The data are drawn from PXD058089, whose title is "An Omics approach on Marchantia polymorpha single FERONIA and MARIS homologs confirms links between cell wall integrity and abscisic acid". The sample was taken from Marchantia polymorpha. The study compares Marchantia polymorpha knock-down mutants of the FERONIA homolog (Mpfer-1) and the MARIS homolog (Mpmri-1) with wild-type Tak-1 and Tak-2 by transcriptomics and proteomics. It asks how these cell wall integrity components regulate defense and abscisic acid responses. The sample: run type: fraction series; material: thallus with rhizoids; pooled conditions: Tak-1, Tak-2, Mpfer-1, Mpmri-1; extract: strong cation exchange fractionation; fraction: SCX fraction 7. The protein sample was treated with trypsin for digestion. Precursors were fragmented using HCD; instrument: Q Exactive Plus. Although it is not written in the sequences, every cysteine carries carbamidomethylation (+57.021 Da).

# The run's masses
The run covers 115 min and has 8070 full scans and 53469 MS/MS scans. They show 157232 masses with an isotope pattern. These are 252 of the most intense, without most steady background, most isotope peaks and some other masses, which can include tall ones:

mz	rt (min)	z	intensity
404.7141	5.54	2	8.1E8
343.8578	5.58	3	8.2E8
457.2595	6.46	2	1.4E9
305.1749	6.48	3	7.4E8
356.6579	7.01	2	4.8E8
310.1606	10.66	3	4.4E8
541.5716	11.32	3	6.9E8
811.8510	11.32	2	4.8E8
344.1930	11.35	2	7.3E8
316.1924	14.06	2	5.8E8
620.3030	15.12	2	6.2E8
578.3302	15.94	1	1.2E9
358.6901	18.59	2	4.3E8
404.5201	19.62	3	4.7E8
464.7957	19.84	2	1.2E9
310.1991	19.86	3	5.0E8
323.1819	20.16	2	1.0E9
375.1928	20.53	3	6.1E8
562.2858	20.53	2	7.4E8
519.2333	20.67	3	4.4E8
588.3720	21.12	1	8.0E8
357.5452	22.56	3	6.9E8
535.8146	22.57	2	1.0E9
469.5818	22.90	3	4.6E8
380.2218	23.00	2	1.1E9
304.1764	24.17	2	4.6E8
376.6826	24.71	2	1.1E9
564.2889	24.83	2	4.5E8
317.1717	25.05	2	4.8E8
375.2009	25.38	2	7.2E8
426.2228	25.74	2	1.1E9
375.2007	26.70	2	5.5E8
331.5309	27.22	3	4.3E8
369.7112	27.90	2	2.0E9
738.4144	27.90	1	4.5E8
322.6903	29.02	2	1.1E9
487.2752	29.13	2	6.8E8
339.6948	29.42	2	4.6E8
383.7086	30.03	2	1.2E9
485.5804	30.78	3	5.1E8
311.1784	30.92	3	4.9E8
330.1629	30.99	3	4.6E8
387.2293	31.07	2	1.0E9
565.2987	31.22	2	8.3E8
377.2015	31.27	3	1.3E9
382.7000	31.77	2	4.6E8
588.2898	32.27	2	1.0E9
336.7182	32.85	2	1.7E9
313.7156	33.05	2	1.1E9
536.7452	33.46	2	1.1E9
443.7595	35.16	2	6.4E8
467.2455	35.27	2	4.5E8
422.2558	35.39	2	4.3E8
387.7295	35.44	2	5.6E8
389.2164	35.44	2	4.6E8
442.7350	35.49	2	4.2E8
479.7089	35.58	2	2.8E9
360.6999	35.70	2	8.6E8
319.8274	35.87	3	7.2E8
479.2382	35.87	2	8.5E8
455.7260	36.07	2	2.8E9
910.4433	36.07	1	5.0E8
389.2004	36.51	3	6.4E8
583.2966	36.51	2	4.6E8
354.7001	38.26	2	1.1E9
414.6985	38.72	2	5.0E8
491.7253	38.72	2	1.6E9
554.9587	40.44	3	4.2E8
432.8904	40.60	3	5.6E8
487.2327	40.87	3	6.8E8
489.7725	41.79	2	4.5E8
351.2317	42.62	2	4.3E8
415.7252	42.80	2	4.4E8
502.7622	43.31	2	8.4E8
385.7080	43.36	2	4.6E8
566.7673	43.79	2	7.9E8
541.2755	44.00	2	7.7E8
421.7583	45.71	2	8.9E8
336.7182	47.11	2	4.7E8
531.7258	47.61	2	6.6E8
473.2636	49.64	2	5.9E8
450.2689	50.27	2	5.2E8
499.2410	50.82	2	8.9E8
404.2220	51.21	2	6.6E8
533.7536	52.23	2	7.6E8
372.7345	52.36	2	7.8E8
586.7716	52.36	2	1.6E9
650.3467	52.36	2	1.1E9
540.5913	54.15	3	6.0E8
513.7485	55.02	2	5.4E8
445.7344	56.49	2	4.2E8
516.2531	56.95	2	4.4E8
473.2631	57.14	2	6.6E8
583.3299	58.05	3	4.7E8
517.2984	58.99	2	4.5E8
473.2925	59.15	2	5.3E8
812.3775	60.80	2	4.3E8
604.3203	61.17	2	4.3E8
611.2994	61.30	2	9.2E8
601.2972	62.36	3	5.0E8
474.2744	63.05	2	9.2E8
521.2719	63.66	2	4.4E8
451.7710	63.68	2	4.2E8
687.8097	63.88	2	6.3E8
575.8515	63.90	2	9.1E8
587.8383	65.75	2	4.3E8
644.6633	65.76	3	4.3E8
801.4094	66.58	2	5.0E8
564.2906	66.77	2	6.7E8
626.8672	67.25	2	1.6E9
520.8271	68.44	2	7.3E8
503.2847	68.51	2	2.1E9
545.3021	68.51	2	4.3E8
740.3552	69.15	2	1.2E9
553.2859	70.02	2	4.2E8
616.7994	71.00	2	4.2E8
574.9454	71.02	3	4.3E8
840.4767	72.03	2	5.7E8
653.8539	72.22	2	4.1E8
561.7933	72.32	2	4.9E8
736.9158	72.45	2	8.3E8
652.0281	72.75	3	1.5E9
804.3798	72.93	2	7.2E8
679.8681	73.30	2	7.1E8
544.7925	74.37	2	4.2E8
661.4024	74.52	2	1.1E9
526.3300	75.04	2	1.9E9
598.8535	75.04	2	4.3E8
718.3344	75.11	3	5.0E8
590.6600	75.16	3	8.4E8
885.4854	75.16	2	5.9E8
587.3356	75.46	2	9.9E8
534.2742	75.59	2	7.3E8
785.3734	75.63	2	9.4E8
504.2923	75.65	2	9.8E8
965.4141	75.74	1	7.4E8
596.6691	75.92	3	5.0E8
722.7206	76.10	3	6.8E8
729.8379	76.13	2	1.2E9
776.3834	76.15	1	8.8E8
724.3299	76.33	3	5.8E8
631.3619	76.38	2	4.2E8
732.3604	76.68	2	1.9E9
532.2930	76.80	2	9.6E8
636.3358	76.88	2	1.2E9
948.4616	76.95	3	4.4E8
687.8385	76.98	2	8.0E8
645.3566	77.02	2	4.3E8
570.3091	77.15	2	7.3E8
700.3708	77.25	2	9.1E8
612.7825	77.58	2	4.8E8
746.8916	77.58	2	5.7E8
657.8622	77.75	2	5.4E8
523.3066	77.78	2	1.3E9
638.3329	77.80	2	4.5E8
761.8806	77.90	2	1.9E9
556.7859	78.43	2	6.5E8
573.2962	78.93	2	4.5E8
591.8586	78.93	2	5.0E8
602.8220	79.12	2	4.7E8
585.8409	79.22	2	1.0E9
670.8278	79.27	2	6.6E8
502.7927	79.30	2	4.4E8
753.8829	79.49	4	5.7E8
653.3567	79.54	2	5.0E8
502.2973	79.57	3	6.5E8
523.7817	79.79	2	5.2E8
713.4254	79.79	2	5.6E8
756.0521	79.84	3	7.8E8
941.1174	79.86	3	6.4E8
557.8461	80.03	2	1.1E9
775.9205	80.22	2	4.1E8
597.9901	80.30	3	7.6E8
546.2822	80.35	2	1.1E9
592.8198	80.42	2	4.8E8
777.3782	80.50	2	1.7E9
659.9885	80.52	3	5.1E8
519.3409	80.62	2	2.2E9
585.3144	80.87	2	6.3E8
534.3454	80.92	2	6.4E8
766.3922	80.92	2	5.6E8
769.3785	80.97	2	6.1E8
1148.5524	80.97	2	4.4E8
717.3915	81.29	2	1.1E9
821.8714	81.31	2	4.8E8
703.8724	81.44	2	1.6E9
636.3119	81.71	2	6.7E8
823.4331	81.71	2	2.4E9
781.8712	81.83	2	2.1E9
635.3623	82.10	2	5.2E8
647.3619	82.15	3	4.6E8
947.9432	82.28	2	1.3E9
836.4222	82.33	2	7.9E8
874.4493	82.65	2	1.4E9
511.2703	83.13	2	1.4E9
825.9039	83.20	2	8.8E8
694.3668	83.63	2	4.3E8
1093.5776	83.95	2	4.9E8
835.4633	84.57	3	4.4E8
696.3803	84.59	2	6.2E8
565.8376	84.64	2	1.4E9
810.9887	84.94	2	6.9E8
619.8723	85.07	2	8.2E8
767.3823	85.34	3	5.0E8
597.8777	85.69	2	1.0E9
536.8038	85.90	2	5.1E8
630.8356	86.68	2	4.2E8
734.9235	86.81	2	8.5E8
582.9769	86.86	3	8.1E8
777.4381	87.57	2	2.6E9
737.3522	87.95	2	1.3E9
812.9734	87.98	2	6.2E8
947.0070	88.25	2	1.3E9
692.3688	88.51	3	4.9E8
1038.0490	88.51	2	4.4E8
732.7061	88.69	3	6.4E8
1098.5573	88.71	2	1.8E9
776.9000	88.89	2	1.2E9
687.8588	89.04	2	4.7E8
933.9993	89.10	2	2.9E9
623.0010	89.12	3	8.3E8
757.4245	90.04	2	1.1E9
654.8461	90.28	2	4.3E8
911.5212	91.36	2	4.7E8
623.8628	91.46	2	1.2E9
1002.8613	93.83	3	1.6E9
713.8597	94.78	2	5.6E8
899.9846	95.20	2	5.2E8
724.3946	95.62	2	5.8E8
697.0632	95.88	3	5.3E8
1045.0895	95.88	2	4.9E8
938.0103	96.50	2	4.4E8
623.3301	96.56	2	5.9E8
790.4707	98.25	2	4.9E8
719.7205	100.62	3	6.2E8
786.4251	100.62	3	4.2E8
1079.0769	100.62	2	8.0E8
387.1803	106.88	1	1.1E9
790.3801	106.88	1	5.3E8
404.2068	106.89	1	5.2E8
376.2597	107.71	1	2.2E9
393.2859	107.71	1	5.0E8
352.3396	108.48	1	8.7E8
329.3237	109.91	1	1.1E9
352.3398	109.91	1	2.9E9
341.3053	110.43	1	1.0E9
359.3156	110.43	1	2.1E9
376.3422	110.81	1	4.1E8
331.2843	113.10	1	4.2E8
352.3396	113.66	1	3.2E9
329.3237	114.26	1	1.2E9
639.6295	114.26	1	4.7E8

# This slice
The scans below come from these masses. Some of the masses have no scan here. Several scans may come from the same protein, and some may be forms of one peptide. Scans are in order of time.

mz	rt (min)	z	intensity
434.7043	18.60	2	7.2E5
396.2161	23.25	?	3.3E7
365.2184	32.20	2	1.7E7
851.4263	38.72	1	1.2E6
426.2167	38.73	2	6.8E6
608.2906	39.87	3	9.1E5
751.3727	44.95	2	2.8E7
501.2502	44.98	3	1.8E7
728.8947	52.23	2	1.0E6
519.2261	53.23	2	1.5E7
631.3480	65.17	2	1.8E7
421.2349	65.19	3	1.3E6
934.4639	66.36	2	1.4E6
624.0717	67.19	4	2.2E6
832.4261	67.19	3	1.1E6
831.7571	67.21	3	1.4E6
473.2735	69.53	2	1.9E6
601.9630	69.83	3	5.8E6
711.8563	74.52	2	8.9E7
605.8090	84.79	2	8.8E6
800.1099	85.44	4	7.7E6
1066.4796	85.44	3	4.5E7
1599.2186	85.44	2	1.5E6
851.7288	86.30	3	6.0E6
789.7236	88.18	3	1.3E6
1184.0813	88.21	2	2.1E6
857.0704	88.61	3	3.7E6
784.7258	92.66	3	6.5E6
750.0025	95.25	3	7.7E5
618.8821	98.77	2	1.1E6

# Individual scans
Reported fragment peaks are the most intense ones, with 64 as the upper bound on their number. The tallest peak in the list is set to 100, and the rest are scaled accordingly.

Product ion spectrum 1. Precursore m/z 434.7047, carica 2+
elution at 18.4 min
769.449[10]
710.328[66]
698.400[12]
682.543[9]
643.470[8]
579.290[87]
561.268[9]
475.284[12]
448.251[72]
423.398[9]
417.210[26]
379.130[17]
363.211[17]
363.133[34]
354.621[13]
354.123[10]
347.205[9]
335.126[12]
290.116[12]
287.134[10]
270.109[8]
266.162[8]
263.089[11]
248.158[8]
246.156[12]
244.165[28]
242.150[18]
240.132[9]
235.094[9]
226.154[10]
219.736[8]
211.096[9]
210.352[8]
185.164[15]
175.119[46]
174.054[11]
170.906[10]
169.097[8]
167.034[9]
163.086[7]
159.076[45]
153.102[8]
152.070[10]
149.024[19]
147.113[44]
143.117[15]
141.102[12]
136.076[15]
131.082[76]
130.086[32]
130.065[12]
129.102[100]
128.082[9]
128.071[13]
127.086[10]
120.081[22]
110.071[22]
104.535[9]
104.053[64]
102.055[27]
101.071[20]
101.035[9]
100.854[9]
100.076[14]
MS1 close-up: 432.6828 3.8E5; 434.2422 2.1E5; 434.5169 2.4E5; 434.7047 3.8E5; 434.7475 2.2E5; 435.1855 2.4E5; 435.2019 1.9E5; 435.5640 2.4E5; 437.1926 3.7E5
Possible identities:
1) SAMMTTAR [99%]
Annotation: 104.053 (imm. M), 131.082 (a2), 159.076 (b2), 175.119 (y1), 246.156 (y2), 290.116 (b3), 347.205 (y3), 448.251 (y4), 579.290 (y5), 710.328 (y6)

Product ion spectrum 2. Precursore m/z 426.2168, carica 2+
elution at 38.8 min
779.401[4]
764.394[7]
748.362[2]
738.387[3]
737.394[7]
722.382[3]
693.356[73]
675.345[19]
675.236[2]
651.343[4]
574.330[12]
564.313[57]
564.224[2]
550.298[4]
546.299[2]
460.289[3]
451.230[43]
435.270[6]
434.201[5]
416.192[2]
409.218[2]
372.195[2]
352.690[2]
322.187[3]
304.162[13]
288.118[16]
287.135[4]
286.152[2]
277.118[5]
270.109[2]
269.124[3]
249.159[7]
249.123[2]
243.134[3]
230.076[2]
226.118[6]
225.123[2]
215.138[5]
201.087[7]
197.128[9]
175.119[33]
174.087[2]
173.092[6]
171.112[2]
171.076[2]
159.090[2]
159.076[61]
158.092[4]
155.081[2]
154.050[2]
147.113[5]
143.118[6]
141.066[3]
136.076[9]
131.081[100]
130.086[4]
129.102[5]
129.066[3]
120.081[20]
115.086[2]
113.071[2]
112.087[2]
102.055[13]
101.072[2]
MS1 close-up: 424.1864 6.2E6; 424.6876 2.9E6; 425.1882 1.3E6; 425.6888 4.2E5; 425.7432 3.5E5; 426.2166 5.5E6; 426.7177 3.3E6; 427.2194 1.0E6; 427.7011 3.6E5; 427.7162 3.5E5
Possible identities:
1) SAELFER [99%]
Annotation: 102.055 (imm. E), 112.087 (imm. R-NH3), 120.081 (imm. F), 131.081 (a2), 141.066 (b2-H2O), 158.092 (y1-NH3), 159.076 (b2), 173.092 (internal AE-CO), 175.119 (y1), 201.087 (internal AE), 215.138 (internal EL-CO), 225.123 (internal EL-H2O), 243.134 (internal EL), 249.123 (internal FE-CO), 270.109 (b3-H2O), 277.118 (internal FE), 286.152 (y2-H2O), 287.135 (y2-NH3), 288.118 (b3), 304.162 (y2), 434.201 (y3-NH3), 451.230 (y3), 546.299 (y4-H2O), 564.313 (y4), 675.345 (y5-H2O), 693.356 (y5), 764.394 (y6)

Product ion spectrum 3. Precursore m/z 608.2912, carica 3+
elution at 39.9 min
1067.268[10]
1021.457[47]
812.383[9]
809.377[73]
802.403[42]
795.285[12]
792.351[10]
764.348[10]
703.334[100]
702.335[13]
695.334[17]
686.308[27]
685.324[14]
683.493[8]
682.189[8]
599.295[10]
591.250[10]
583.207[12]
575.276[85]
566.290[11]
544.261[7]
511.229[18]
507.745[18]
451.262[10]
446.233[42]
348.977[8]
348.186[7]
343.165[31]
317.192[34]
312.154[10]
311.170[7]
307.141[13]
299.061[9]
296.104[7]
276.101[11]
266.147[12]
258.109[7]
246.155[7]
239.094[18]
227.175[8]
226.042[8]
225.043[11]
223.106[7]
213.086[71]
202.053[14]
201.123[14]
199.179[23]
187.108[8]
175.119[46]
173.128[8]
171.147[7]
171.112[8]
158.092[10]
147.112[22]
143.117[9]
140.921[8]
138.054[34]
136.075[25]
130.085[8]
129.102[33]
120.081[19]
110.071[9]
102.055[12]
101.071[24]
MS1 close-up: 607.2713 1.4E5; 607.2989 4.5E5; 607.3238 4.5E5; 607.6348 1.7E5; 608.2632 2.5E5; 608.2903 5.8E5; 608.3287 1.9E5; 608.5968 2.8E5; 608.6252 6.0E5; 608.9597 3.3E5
Possible identities:
1) LLSHDENPDVQEEAAR [99%]
Annotation: 101.071 (imm. Q), 102.055 (imm. E), 110.071 (imm. H), 158.092 (y1-NH3), 173.128 (internal LS-CO), 175.119 (y1), 199.179 (a2), 201.123 (internal LS), 213.086 (internal PD), 227.175 (b2), 246.155 (y2), 258.109 (internal QE), 312.154 (internal PDV), 317.192 (y3), 343.165 (y6-H2O^2), 446.233 (y4), 451.262 (b4), 507.745 (y9^2), 511.229 (b9^2), 566.290 (b5), 575.276 (y5), 685.324 (y6-H2O), 686.308 (y6-NH3), 695.334 (b6), 703.334 (y6), 792.351 (b7-NH3), 802.403 (y7), 809.377 (b7), 1021.457 (b9)

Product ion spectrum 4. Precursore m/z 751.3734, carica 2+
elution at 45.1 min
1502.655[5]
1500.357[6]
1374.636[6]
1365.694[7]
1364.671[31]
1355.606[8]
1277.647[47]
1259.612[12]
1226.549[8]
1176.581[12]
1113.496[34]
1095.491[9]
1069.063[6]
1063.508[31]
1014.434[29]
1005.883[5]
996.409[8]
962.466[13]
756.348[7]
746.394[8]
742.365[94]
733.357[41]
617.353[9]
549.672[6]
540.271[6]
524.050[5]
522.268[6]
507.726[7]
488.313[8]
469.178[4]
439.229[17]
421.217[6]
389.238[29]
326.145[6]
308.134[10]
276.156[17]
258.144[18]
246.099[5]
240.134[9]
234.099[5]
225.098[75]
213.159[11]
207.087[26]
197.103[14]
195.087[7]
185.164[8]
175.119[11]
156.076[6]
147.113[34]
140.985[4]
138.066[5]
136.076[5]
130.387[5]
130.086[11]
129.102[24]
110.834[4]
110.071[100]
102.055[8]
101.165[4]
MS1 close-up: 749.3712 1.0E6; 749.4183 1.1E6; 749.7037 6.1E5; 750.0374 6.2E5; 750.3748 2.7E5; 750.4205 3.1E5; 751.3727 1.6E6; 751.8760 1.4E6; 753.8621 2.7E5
Possible identities:
1) HSTITSEEEVLEK [99%]
Annotation: 102.055 (imm. E), 110.071 (imm. H), 129.102 (y1-H2O), 130.086 (y1-NH3), 147.113 (y1), 185.164 (internal VL-CO), 197.103 (a2), 207.087 (b2-H2O), 213.159 (internal VL), 225.098 (b2), 258.144 (y2-H2O), 276.156 (y2), 308.134 (b3-H2O), 326.145 (b3), 389.238 (y3), 421.217 (b4-H2O), 439.229 (b4), 488.313 (y4), 507.726 (b9^2), 522.268 (b5-H2O), 540.271 (b5), 617.353 (y5), 742.365 (p-H2O^2), 746.394 (y6), 756.348 (b7), 962.466 (y8), 996.409 (b9-H2O), 1014.434 (b9), 1063.508 (y9), 1095.491 (b10-H2O), 1113.496 (b10), 1176.581 (y10), 1259.612 (y11-H2O), 1277.647 (y11), 1355.606 (b12), 1364.671 (y12)

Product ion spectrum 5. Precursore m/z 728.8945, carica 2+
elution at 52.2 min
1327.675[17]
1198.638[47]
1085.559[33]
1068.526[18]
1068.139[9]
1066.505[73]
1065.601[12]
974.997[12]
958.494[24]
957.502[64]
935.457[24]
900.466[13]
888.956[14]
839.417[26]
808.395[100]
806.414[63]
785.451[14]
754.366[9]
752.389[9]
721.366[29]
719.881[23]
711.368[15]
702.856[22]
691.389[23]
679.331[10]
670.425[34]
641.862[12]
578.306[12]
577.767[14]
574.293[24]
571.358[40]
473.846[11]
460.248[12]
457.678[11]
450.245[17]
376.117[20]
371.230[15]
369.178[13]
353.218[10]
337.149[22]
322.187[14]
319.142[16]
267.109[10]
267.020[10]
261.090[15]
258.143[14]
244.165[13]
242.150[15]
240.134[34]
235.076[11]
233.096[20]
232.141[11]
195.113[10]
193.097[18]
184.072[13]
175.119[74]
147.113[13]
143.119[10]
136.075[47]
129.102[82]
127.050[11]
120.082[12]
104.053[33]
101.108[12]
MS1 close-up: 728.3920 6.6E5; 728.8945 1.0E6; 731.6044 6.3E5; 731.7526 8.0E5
Possible identities:
1) KELQGDDVPSIVR with an M+1 precursor [99%]
Annotation: 101.108 (a1), 175.119 (y1), 240.134 (b2-H2O), 258.143 (b2), 353.218 (b3-H2O), 371.230 (b3), 571.358 (y5), 670.425 (y6), 719.881 (p-NH3^2), 785.451 (y7), 900.466 (y8), 957.502 (y9), 1068.526 (y10-NH3), 1085.559 (y10), 1198.638 (y11), 1327.675 (y12)

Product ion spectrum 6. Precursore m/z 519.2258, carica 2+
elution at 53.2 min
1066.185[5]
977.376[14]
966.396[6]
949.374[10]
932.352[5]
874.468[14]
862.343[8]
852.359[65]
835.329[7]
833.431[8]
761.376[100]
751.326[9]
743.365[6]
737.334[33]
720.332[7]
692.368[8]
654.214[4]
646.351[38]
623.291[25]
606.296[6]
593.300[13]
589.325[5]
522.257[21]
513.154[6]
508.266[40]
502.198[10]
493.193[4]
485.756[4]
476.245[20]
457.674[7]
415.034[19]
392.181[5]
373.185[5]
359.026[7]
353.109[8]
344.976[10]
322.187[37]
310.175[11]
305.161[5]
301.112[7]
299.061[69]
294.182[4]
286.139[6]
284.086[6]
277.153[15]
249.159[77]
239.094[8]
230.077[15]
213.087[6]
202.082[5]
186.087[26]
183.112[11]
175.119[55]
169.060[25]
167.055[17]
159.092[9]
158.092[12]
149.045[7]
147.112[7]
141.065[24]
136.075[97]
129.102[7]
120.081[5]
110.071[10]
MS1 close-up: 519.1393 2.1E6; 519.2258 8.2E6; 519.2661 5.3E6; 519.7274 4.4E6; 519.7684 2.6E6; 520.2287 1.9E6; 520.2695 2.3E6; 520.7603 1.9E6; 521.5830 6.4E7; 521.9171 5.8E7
Possible identities:
1) ANDNDWFR [99%]
Annotation: 120.081 (imm. F), 158.092 (a2), 159.092 (imm. W), 169.060 (b2-NH3), 175.119 (y1), 186.087 (b2), 284.086 (b3-NH3), 301.112 (b3), 305.161 (y2-NH3), 322.187 (y2), 508.266 (y3), 513.154 (b5-NH3), 623.291 (y4), 737.334 (y5), 835.329 (y6-NH3), 852.359 (y6), 949.374 (y7-NH3), 966.396 (y7)
Probable second peptide in the scan: YLDGLTAER (2+, m/z 519.27): 277.153 (b2), 392.181 (b3), 476.245 (y4), 589.325 (y5), 646.351 (y6), 761.376 (y7)

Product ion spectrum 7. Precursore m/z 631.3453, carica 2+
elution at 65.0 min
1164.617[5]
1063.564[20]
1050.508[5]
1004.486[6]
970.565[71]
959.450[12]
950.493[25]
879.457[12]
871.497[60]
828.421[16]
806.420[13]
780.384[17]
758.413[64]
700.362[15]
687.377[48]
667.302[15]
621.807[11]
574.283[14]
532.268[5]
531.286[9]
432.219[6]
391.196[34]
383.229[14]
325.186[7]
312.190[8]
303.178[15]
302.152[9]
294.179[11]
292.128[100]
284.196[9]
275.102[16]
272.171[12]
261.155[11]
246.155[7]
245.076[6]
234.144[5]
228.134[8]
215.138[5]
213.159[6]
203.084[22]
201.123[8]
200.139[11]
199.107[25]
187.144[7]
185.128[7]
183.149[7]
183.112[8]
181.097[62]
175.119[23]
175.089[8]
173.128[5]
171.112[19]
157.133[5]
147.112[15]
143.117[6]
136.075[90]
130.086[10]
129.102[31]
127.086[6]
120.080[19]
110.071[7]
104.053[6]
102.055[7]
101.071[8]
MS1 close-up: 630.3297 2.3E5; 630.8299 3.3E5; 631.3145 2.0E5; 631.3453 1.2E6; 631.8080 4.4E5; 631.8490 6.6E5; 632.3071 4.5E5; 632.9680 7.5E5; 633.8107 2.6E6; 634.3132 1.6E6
Possible identities:
1) YQVLAGVVEQR [90%]
Annotation: 101.071 (imm. Q), 102.055 (imm. E), 136.075 (imm. Y), 157.133 (internal LA-CO), 175.119 (y1), 185.128 (internal LA), 200.139 (internal QV-CO), 213.159 (internal VL), 228.134 (internal QV), 275.102 (b2-NH3), 284.196 (internal VLA), 292.128 (b2), 303.178 (y2), 391.196 (b3), 432.219 (y3), 531.286 (y4), 687.377 (y6), 758.413 (y7), 871.497 (y8), 970.565 (y9)

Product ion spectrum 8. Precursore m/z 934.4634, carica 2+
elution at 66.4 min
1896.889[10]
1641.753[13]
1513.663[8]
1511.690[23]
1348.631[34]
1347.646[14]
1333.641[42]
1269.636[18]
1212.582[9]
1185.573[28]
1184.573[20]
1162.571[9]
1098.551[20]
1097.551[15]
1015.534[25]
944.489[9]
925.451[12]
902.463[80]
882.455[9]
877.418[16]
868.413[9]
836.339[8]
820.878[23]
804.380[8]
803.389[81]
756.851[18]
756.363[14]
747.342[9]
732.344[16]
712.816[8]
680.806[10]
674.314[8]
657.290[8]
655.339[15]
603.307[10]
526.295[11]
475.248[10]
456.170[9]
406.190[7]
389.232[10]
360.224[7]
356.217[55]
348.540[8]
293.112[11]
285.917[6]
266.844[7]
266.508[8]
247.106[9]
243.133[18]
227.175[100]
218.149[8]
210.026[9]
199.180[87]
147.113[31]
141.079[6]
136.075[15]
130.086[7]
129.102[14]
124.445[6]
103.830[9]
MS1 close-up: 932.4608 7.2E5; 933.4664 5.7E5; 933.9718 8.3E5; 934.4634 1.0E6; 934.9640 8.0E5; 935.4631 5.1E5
Possible identities:
1) LLEYYSSQ(deam)QVEHLEK with an M+1 precursor [85%]
2) LLEYYSSQQ(deam)VEHLEK with an M+1 precursor [5%]
Annotation, taking the likeliest candidate: 129.102 (y1-H2O), 130.086 (y1-NH3), 136.075 (imm. Y), 147.113 (y1), 199.180 (a2), 227.175 (b2), 243.133 (internal LE), 293.112 (internal EY), 356.217 (b3), 389.232 (y3), 526.295 (y4), 655.339 (y5), 747.342 (y12-H2O^2), 756.363 (y12^2), 820.878 (y13^2), 868.413 (y14-H2O^2), 877.418 (y14^2), 882.455 (y7), 925.451 (p-NH3^2), 1098.551 (y9), 1184.573 (a10), 1185.573 (y10), 1212.582 (b10), 1348.631 (y11), 1511.690 (y12)

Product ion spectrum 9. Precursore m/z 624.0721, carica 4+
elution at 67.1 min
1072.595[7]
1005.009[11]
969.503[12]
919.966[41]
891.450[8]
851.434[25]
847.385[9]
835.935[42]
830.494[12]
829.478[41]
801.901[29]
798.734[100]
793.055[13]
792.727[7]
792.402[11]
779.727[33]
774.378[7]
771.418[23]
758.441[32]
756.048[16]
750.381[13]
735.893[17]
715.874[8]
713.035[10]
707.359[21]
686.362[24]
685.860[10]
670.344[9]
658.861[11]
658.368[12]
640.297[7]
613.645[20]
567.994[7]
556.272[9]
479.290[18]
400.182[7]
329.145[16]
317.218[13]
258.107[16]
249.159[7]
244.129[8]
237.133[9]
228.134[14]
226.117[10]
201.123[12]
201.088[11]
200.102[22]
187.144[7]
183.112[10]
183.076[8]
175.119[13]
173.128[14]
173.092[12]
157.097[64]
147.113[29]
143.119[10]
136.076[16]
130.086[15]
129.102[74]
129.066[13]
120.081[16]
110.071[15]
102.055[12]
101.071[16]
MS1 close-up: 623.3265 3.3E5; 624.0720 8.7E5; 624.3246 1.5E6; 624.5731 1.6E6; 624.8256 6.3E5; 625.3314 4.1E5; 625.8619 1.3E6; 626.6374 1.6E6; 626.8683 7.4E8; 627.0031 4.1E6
Possible identities:
1) VGAEQAVHVGDDATADKAGAEALGIK [99%]
Annotation: 101.071 (imm. Q), 102.055 (imm. E), 110.071 (imm. H), 129.066 (internal GA), 129.102 (a2), 130.086 (y1-NH3), 147.113 (y1), 157.097 (b2), 173.092 (internal AT), 183.076 (internal AE-H2O), 200.102 (internal QA), 201.088 (internal AE), 228.134 (b3), 237.133 (internal VH), 244.129 (internal DK), 258.107 (internal EQ), 317.218 (y3), 329.145 (internal AEQ), 400.182 (internal AEQA), 479.290 (y10^2), 556.272 (b6), 613.645 (y19^3), 658.368 (y14^2), 670.344 (y21^3), 707.359 (y15-NH3^2), 713.035 (y22^3), 715.874 (y15^2), 756.048 (y23^3), 758.441 (y8), 779.727 (y24^3), 792.402 (b8), 798.734 (y25^3), 801.901 (y17^2), 829.478 (y9), 851.434 (y18^2), 919.966 (y19^2), 969.503 (y20^2), 1005.009 (y21^2), 1072.595 (y11)

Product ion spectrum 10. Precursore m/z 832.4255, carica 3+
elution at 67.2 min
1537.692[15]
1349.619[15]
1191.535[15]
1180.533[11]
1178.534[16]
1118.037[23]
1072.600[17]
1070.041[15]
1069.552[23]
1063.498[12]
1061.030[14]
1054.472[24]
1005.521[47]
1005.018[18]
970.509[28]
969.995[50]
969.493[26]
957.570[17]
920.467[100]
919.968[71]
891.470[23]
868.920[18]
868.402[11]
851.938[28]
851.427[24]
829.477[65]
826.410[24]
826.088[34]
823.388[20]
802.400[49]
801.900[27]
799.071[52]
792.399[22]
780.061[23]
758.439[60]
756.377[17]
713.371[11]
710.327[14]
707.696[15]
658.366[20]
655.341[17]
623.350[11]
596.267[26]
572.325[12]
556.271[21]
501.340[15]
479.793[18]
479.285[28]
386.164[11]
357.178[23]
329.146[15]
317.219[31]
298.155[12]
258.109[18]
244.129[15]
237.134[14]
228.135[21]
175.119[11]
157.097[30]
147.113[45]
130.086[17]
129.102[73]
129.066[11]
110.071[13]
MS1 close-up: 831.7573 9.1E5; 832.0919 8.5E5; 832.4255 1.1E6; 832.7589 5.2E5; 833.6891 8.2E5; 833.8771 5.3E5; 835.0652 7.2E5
Possible identities:
1) VGAEQAVHVGDDATADKAGAEALGIK with an M+2 precursor [99%]
Annotation: 110.071 (imm. H), 129.066 (internal GA), 129.102 (a2), 130.086 (y1-NH3), 147.113 (y1), 157.097 (b2), 228.135 (b3), 237.134 (internal VH), 244.129 (internal DK), 258.109 (internal EQ), 317.219 (y3), 329.146 (internal AEQ), 357.178 (b4), 386.164 (internal GAEQ), 479.285 (y10^2), 501.340 (y5), 556.271 (b6), 572.325 (y12^2), 655.341 (b7), 658.366 (y14^2), 758.439 (y8), 792.399 (b8), 801.900 (y17^2), 802.400 (y17^2 iso1), 826.088 (p-NH3^3), 829.477 (y9), 851.427 (y18^2), 868.402 (b18^2), 891.470 (b9), 919.968 (y19^2), 920.467 (y19^2 iso1), 957.570 (y10), 969.493 (y20^2), 969.995 (y20^2 iso1), 1005.018 (y21^2), 1005.521 (y21^2 iso1), 1063.498 (b11), 1072.600 (y11), 1178.534 (b12)

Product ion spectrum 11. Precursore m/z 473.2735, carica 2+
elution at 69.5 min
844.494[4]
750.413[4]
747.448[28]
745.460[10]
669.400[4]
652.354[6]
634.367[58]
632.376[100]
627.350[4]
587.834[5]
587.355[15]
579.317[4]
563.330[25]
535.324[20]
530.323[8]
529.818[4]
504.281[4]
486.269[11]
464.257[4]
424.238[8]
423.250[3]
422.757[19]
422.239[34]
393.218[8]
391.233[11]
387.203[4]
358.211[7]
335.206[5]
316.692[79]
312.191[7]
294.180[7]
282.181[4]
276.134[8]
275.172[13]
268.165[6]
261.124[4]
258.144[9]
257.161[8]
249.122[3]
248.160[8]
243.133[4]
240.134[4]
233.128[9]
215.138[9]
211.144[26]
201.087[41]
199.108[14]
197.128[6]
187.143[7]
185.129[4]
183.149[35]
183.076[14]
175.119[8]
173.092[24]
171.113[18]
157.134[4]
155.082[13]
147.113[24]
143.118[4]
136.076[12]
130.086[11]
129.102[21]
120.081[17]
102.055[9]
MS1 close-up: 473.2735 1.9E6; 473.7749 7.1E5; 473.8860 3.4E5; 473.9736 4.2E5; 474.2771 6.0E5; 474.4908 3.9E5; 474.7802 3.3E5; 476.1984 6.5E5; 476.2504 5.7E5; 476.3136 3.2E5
Possible identities:
1) EALPLFQK [99%]
Annotation: 102.055 (a1), 120.081 (imm. F), 129.102 (y1-H2O), 130.086 (y1-NH3), 147.113 (y1), 157.134 (internal AL-CO), 173.092 (a2), 183.076 (b2-H2O), 183.149 (internal LP-CO), 185.129 (internal AL), 201.087 (b2), 211.144 (internal LP), 257.161 (y2-H2O), 258.144 (y2-NH3), 268.165 (y4^2), 275.172 (y2), 276.134 (internal FQ), 282.181 (internal ALP), 316.692 (y5^2), 358.211 (internal PLF), 422.239 (y3), 486.269 (internal PLFQ), 535.324 (y4), 632.376 (y5), 745.460 (y6)

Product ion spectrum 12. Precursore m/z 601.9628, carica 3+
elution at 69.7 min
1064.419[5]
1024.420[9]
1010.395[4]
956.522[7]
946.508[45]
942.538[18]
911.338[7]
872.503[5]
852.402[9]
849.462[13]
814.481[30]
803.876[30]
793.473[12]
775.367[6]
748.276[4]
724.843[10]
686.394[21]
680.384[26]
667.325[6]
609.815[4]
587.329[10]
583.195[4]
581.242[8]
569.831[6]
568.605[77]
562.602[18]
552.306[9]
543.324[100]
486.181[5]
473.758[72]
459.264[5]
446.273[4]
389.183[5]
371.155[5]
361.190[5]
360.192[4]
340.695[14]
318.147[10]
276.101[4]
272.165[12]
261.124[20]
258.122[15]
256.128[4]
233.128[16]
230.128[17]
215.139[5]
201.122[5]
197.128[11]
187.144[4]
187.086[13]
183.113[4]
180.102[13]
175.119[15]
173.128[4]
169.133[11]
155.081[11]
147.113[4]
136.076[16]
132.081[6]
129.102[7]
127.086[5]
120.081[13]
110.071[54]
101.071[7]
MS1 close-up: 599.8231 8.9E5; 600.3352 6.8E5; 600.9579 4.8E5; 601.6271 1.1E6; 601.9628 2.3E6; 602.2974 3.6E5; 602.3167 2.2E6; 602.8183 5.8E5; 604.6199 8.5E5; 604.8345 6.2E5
Possible identities:
1) VPGTDDDFYLHPATVR with an M+1 precursor [99%]
Annotation: 110.071 (imm. H), 120.081 (imm. F), 127.086 (internal PG-CO), 136.076 (imm. Y), 155.081 (internal PG), 169.133 (a2), 173.128 (internal TV-CO), 175.119 (y1), 183.113 (internal TV-H2O), 197.128 (b2), 201.122 (internal TV), 256.128 (internal PGT), 272.165 (y5^2), 340.695 (y6^2), 371.155 (internal PGTD), 446.273 (y4), 486.181 (internal PGTDD), 543.324 (y5), 552.306 (y9^2), 568.605 (y15^3), 609.815 (y10^2), 667.325 (y11^2), 680.384 (y6), 724.843 (y12^2), 775.367 (y13^2), 793.473 (y7), 803.876 (y14^2), 852.402 (y15^2), 956.522 (y8)

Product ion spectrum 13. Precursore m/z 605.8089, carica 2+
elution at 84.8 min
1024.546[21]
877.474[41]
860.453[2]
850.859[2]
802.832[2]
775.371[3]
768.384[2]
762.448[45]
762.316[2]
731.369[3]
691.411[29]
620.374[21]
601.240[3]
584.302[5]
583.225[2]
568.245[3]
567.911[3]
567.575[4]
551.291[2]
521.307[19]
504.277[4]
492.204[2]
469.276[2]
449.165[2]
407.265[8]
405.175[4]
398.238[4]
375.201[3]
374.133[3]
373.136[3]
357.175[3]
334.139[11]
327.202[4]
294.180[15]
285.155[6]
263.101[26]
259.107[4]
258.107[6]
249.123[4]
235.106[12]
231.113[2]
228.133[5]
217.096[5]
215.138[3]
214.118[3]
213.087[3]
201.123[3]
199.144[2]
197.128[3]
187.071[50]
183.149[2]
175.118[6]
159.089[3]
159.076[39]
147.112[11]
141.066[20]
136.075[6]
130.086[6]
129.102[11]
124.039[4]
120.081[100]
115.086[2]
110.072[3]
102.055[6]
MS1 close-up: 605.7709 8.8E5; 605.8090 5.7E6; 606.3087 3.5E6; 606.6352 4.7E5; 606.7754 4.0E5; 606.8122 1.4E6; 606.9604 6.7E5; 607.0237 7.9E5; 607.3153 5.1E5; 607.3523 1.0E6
Possible identities:
1) GEFDAAVNLFK [99%]
Annotation: 102.055 (imm. E), 120.081 (imm. F), 129.102 (y1-H2O), 130.086 (y1-NH3), 147.112 (y1), 159.076 (a2), 187.071 (b2), 214.118 (internal VN), 228.133 (internal NL), 235.106 (internal FD-CO), 258.107 (internal DAA), 263.101 (internal FD), 285.155 (internal AVN), 294.180 (y2), 327.202 (internal VNL), 334.139 (b3), 357.175 (internal DAAV), 375.201 (internal NLF), 398.238 (internal AVNL), 405.175 (internal FDAA), 407.265 (y3), 449.165 (b4), 504.277 (y4-NH3), 521.307 (y4), 620.374 (y5), 691.411 (y6), 762.448 (y7), 860.453 (y8-NH3), 877.474 (y8), 1024.546 (y9)

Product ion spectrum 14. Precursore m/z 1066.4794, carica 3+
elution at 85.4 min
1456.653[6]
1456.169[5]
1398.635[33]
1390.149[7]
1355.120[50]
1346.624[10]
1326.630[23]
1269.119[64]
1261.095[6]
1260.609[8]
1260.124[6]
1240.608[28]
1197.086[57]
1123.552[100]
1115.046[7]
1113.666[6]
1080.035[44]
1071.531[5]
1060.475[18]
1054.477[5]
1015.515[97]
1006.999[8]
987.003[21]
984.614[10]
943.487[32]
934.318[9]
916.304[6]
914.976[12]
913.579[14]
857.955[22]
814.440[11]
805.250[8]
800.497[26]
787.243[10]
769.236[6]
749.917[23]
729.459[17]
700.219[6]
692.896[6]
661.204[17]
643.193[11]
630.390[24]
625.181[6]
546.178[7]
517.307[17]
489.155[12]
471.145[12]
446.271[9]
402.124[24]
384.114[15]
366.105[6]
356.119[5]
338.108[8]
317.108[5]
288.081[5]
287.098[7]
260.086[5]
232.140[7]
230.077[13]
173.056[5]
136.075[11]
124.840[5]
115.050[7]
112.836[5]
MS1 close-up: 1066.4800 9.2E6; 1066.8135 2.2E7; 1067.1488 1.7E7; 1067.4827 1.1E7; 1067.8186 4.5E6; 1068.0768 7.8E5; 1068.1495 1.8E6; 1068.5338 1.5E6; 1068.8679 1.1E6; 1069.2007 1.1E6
Possible identities:
1) GGDGDSGDGSFSEGSGNSENRDEALAVLATIGR [99%]
Annotation: 115.050 (b2), 173.056 (internal GD), 230.077 (b3), 232.140 (y2), 260.086 (internal GDS), 287.098 (b4), 288.081 (internal DGD), 317.108 (internal GDSG), 384.114 (b5-H2O), 402.124 (b5), 446.271 (y4), 471.145 (b6-H2O), 489.155 (b6), 517.307 (y5), 546.178 (b7), 630.390 (y6), 643.193 (b8-H2O), 661.204 (b8), 692.896 (y13^2), 700.219 (b9-H2O), 729.459 (y7), 749.917 (y14^2), 787.243 (b10-H2O), 800.497 (y8), 805.250 (b10), 814.440 (y15^2), 857.955 (y16^2), 913.579 (y9), 914.976 (y17^2), 934.318 (b11-H2O), 943.487 (y18^2), 984.614 (y10), 987.003 (y19^2), 1006.999 (y20-NH3^2), 1015.515 (y20^2), 1060.475 (p-H2O^3), 1071.531 (y21-NH3^2), 1080.035 (y21^2), 1113.666 (y11), 1115.046 (y22-NH3^2), 1123.552 (y22^2), 1197.086 (y23^2), 1240.608 (y24^2), 1260.609 (y25-NH3^2), 1269.119 (y25^2), 1326.630 (y26^2), 1346.624 (y27-NH3^2), 1390.149 (y28-NH3^2), 1456.169 (y29^2)

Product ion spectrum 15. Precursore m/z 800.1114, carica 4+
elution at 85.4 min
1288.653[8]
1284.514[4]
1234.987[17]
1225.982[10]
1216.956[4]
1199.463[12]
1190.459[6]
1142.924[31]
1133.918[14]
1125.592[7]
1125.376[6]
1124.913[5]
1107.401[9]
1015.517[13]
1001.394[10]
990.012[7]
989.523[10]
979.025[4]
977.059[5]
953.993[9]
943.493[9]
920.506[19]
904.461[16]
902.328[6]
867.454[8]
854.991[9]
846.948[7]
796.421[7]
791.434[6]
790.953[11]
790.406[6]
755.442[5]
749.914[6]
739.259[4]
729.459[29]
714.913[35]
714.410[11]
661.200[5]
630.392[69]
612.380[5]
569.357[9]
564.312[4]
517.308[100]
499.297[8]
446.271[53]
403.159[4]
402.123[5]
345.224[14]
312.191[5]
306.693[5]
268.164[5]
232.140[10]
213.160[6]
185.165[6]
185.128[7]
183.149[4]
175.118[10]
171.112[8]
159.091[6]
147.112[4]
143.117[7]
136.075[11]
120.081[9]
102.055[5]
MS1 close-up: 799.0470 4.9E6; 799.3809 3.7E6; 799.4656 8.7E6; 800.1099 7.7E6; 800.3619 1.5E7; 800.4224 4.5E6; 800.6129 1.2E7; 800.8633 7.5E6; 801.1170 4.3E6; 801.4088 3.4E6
The same neutral mass as scan 14, at another charge and at about the same time. The peaks in common include that scan's y2, y4, y5, y6, y7, y14^2, y18^2 and y20^2.
Possible identities:
1) GGDGDSGDGSFSEGSGNSENRDEALAVLATIGR [90%]
Annotation: 102.055 (imm. E), 120.081 (imm. F), 143.117 (internal AV-CO), 171.112 (internal AV), 175.118 (y1), 185.128 (internal AL), 185.165 (internal VL-CO), 213.160 (internal VL), 232.140 (y2), 306.693 (y6-H2O^2), 345.224 (y3), 402.123 (b5), 446.271 (y4), 499.297 (y5-H2O), 517.308 (y5), 612.380 (y6-H2O), 630.392 (y6), 661.200 (b8), 729.459 (y7), 749.914 (y14^2), 943.493 (y18^2), 1015.517 (y20^2), 1107.401 (b23^2), 1133.918 (b24-H2O^2), 1142.924 (b24^2), 1190.459 (b25-H2O^2), 1199.463 (b25^2), 1225.982 (b26-H2O^2), 1234.987 (b26^2), 1284.514 (b27^2)

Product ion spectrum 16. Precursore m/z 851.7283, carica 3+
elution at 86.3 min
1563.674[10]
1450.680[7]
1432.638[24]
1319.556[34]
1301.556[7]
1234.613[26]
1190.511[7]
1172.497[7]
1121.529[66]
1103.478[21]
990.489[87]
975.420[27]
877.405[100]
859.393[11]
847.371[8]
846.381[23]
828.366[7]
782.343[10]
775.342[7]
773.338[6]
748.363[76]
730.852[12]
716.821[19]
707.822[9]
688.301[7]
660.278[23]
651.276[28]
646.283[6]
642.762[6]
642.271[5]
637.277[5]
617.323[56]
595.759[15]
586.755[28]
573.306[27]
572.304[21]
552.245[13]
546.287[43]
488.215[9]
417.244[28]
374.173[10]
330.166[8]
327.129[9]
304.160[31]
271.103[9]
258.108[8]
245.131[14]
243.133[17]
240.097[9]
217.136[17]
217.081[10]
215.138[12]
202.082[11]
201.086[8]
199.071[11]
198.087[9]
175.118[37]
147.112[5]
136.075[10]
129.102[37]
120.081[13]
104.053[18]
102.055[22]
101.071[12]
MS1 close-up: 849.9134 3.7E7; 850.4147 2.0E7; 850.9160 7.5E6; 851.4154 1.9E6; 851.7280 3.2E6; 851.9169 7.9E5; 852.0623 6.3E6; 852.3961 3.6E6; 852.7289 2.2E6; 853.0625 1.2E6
Possible identities:
1) KLSDEDSAEQSELMLEMAELER [99%]
Annotation: 101.071 (imm. Q), 102.055 (imm. E), 104.053 (imm. M), 175.118 (y1), 199.071 (internal SE-H2O), 201.086 (internal AE), 215.138 (internal EL-CO), 217.081 (internal SE), 217.136 (internal LM-CO), 240.097 (internal EQ-H2O), 243.133 (internal EL), 245.131 (internal LM), 258.108 (internal EQ), 304.160 (y2), 330.166 (internal SEL), 374.173 (internal ELM), 417.244 (y3), 488.215 (b9^2), 546.287 (y4), 552.245 (b10^2), 586.755 (b11-H2O^2), 595.759 (b11^2), 617.323 (y5), 651.276 (b12-H2O^2), 660.278 (b12^2), 707.822 (b13-H2O^2), 716.821 (b13^2), 748.363 (y6), 773.338 (b14-H2O^2), 775.342 (b7), 782.343 (b14^2), 828.366 (b8-H2O), 846.381 (b8), 859.393 (y7-H2O), 877.405 (y7), 975.420 (b9), 990.489 (y8), 1103.478 (b10), 1121.529 (y9), 1172.497 (b11-H2O), 1190.511 (b11), 1234.613 (y10), 1301.556 (b12-H2O), 1319.556 (b12), 1432.638 (b13), 1450.680 (y12), 1563.674 (b14)

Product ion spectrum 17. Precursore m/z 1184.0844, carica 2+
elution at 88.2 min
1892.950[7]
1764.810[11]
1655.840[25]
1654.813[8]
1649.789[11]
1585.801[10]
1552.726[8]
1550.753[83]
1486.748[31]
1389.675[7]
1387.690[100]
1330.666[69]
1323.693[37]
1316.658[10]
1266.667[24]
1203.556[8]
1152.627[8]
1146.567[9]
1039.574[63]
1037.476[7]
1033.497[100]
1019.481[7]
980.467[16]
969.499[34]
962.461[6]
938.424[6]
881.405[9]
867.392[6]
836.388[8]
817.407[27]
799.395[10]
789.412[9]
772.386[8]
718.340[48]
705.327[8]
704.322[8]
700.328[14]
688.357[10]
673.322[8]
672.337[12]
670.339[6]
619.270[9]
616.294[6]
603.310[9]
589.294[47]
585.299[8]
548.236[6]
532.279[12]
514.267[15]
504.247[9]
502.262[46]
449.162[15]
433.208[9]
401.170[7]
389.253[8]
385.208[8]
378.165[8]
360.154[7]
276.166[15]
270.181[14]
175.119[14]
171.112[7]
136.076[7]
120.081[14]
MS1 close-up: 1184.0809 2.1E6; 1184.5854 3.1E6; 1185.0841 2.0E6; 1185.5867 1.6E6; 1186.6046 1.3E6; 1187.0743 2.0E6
Possible identities:
1) VGIFDADVYGPSLPTM(ox)VSPETR [98%]
Annotation: 120.081 (imm. F), 136.076 (imm. Y), 171.112 (internal GI), 175.119 (y1), 270.181 (b3), 276.166 (y2), 378.165 (internal DVY), 433.208 (internal GIFD), 502.262 (y4), 514.267 (b5-H2O), 532.279 (b5), 585.299 (b6-H2O), 589.294 (y5), 603.310 (b6), 688.357 (y6), 700.328 (b7-H2O), 718.340 (b7), 789.412 (a8), 799.395 (b8-H2O), 817.407 (b8), 962.461 (b9-H2O), 969.499 (y9-CH4SO), 980.467 (b9), 1019.481 (b10-H2O), 1033.497 (y9), 1146.567 (y10), 1203.556 (b12-H2O), 1266.667 (y12-CH4SO), 1316.658 (b13-H2O), 1323.693 (y13-CH4SO), 1330.666 (y12), 1387.690 (y13), 1486.748 (y14-CH4SO), 1550.753 (y14)

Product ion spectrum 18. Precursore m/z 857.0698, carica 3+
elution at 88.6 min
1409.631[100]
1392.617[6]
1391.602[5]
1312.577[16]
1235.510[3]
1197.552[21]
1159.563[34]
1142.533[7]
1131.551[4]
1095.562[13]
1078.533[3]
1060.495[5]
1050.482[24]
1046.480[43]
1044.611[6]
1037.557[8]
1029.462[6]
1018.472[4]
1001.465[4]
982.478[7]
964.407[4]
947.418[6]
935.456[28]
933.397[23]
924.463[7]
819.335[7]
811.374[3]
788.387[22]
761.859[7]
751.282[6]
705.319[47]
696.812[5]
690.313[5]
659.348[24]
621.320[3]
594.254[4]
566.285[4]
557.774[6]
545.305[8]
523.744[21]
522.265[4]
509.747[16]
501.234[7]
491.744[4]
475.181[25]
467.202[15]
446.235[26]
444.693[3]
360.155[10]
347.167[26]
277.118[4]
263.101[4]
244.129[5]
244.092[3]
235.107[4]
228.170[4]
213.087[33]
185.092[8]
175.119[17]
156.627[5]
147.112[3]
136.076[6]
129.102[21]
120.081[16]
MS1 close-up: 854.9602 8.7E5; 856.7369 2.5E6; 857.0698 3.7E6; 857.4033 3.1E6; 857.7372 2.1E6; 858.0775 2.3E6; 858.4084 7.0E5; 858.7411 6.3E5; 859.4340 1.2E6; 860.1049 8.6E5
Possible identities:
1) VKDEAM(ox)ENLLPDFDFENVVGDR with an M+1 precursor [99%]
Annotation: 120.081 (imm. F), 175.119 (y1), 185.092 (internal PD-CO), 213.087 (internal PD), 228.170 (b2), 235.107 (internal DF-CO), 244.092 (internal EN), 244.129 (internal KD), 263.101 (internal DF), 277.118 (internal FE), 347.167 (y3), 360.155 (internal PDF), 446.235 (y4), 467.202 (b8^2), 475.181 (internal PDFD), 523.744 (b9^2), 545.305 (y5), 659.348 (y6), 690.313 (b6), 696.812 (y12-NH3^2), 705.319 (y12^2), 761.859 (y13^2), 788.387 (y7), 933.397 (b8), 935.456 (y8), 982.478 (b9-CH4SO), 1029.462 (b9-NH3), 1046.480 (b9), 1050.482 (y9), 1095.562 (b10-CH4SO), 1142.533 (b10-NH3), 1159.563 (b10), 1197.552 (y10), 1312.577 (y11), 1409.631 (y12)

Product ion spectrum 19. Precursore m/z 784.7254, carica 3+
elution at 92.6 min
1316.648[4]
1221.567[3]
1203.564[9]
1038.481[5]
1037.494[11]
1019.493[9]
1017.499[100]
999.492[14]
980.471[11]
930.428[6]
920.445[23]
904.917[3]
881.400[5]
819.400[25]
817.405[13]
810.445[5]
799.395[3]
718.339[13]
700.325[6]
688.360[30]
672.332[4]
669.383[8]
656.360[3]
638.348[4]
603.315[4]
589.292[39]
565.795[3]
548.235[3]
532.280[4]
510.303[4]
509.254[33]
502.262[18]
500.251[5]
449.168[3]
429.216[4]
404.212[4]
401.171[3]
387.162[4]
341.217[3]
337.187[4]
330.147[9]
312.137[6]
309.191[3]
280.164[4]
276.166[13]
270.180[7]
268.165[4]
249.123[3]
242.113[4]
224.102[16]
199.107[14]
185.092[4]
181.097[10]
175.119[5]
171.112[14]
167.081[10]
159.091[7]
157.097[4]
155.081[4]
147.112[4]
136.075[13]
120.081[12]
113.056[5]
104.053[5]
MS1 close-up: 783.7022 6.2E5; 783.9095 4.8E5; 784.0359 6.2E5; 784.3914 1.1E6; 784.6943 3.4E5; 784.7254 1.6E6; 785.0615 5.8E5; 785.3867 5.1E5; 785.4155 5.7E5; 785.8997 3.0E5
Possible identities:
1) VGIFDADVYGPSLPTMVSPETR with an M+1 precursor [99%]
Annotation: 104.053 (imm. M), 120.081 (imm. F), 136.075 (imm. Y), 155.081 (internal GP), 157.097 (b2), 167.081 (internal PS-H2O), 171.112 (internal GI), 175.119 (y1), 181.097 (internal PT-H2O), 185.092 (internal PS), 199.107 (internal PT), 224.102 (internal GPS-H2O), 242.113 (internal GPS), 270.180 (b3), 276.166 (y2), 312.137 (internal PTM-H2O), 330.147 (internal PTM), 429.216 (internal PTMV), 449.168 (internal FDAD), 500.251 (y9-H2O^2), 502.262 (y4), 509.254 (y9^2), 532.280 (b5), 565.795 (y10^2), 589.292 (y5), 603.315 (b6), 688.360 (y6), 700.325 (b7-H2O), 718.339 (b7), 799.395 (b8-H2O), 817.405 (b8), 819.400 (y7), 920.445 (y8), 980.471 (b9), 999.492 (y9-H2O), 1017.499 (y9), 1037.494 (b10), 1203.564 (b12-H2O), 1221.567 (b12), 1316.648 (b13-H2O)

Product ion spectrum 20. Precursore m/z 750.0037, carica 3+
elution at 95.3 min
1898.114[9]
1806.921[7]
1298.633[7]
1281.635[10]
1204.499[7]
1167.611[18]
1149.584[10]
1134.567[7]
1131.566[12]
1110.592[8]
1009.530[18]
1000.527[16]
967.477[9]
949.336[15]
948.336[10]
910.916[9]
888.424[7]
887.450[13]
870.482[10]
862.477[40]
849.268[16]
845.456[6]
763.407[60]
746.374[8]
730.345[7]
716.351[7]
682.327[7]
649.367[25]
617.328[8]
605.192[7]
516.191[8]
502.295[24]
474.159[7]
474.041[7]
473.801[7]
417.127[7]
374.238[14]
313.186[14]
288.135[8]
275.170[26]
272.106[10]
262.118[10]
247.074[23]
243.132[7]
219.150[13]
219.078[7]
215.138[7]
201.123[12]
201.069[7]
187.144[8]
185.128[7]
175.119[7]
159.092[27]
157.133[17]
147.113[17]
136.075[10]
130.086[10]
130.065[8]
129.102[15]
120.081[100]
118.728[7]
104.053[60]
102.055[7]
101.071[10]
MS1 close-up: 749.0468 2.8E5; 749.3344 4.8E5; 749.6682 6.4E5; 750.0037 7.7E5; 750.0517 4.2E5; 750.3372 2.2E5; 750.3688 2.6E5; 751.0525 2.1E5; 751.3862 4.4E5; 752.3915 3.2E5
Possible identities: not identified

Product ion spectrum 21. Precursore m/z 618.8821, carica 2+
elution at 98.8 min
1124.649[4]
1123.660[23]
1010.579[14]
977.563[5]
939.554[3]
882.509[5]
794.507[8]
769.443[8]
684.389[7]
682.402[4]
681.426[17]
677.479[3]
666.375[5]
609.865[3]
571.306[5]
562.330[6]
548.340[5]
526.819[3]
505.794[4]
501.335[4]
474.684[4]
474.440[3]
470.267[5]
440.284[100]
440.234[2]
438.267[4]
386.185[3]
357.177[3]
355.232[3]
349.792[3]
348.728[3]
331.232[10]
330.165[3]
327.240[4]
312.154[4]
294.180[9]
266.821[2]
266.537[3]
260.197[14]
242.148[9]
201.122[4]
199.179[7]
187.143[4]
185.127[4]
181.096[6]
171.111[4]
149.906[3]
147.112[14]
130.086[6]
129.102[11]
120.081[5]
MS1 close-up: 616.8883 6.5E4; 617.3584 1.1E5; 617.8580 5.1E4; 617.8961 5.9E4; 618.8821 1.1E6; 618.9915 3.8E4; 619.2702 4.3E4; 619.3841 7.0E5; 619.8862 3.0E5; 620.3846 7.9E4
Possible identities: none found

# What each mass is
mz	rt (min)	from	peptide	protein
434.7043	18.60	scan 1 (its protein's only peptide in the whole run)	SAMMTTAR	Uncharacterized protein (A0A176VWC2) (rests on one peptide)
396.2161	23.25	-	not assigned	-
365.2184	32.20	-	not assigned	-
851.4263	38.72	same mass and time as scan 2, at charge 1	SAELFER	G domain-containing protein (A0AAF6BVS0)
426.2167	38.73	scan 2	SAELFER	G domain-containing protein (A0AAF6BVS0)
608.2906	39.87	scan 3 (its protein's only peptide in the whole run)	LLSHDENPDVQEEAAR	Protein unc-45 homolog B (A0AAF6BKX3) (rests on one peptide)
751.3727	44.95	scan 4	HSTITSEEEVLEK	Fe-S cluster assembly factor HCF101, chloroplastic (A0A176W408)
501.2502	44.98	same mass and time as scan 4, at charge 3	HSTITSEEEVLEK	Fe-S cluster assembly factor HCF101, chloroplastic (A0A176W408)
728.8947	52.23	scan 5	KELQGDDVPSIVR with an M+1 precursor	MalT-like TPR region domain-containing protein (A0AAF6AR76)
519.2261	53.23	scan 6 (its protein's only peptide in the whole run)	ANDNDWFR	Ubiquitin-fold modifier-conjugating enzyme 1 (A0A176WMP3) (rests on one peptide)
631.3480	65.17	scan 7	YQVLAGVVEQR	Uncharacterized protein (A0A176WHL7)
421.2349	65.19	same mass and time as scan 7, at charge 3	YQVLAGVVEQR	Uncharacterized protein (A0A176WHL7)
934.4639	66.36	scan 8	LLEYYSSQ(deam)QVEHLEK with an M+1 precursor	MalT-like TPR region domain-containing protein (A0AAF6AR76)
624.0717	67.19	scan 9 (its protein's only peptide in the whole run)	VGAEQAVHVGDDATADKAGAEALGIK	Haloacid dehalogenase-like hydrolase domain-containing protein 3 (A0A176W328) (rests on one peptide)
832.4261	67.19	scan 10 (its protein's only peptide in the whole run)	VGAEQAVHVGDDATADKAGAEALGIK with an M+2 precursor	Haloacid dehalogenase-like hydrolase domain-containing protein 3 (A0A176W328) (rests on one peptide)
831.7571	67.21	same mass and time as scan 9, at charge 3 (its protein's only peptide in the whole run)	VGAEQAVHVGDDATADKAGAEALGIK	Haloacid dehalogenase-like hydrolase domain-containing protein 3 (A0A176W328) (rests on one peptide)
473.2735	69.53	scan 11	EALPLFQK	MalT-like TPR region domain-containing protein (A0AAF6AR76)
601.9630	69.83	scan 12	VPGTDDDFYLHPATVR with an M+1 precursor	Fe-S cluster assembly factor HCF101, chloroplastic (A0A176W408)
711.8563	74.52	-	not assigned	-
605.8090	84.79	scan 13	GEFDAAVNLFK	MalT-like TPR region domain-containing protein (A0AAF6AR76)
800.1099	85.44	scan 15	GGDGDSGDGSFSEGSGNSENRDEALAVLATIGR	Uncharacterized protein (A0A176WHL7)
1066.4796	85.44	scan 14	GGDGDSGDGSFSEGSGNSENRDEALAVLATIGR	Uncharacterized protein (A0A176WHL7)
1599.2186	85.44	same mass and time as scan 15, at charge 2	GGDGDSGDGSFSEGSGNSENRDEALAVLATIGR	Uncharacterized protein (A0A176WHL7)
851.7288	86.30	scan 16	KLSDEDSAEQSELMLEMAELER	G domain-containing protein (A0AAF6BVS0)
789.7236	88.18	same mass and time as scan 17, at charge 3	VGIFDADVYGPSLPTM(ox)VSPETR	Fe-S cluster assembly factor HCF101, chloroplastic (A0A176W408)
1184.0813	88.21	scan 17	VGIFDADVYGPSLPTM(ox)VSPETR	Fe-S cluster assembly factor HCF101, chloroplastic (A0A176W408)
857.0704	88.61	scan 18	VKDEAM(ox)ENLLPDFDFENVVGDR with an M+1 precursor	G domain-containing protein (A0AAF6BVS0)
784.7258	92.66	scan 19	VGIFDADVYGPSLPTMVSPETR with an M+1 precursor	Fe-S cluster assembly factor HCF101, chloroplastic (A0A176W408)
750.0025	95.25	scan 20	not assigned	-
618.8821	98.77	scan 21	not assigned	-

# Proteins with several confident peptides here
- Scans 2, 16 and 18: 3 peptides of G domain-containing protein (Mp_7g03470, A0AAF6BVS0). These scans cover residues 172-193, 264-285 and 545-551 of its 652 residues.
- Scans 4, 12, 17 and 19: 3 peptides of Fe-S cluster assembly factor HCF101, chloroplastic (AXG93_1669s1020, A0A176W408). These scans cover residues 162-174, 296-317 and 531-546 of its 665 residues.
- Scans 5, 8, 11 and 13: 4 peptides of MalT-like TPR region domain-containing protein (Mp_1g17440, A0AAF6AR76). These scans cover residues 298-305, 311-323, 420-430 and 482-496 of its 657 residues.
- Scans 7, 14 and 15: 2 peptides of Uncharacterized protein (AXG93_3384s1200, A0A176WHL7). These scans cover residues 114-146 and 432-442 of its 489 residues.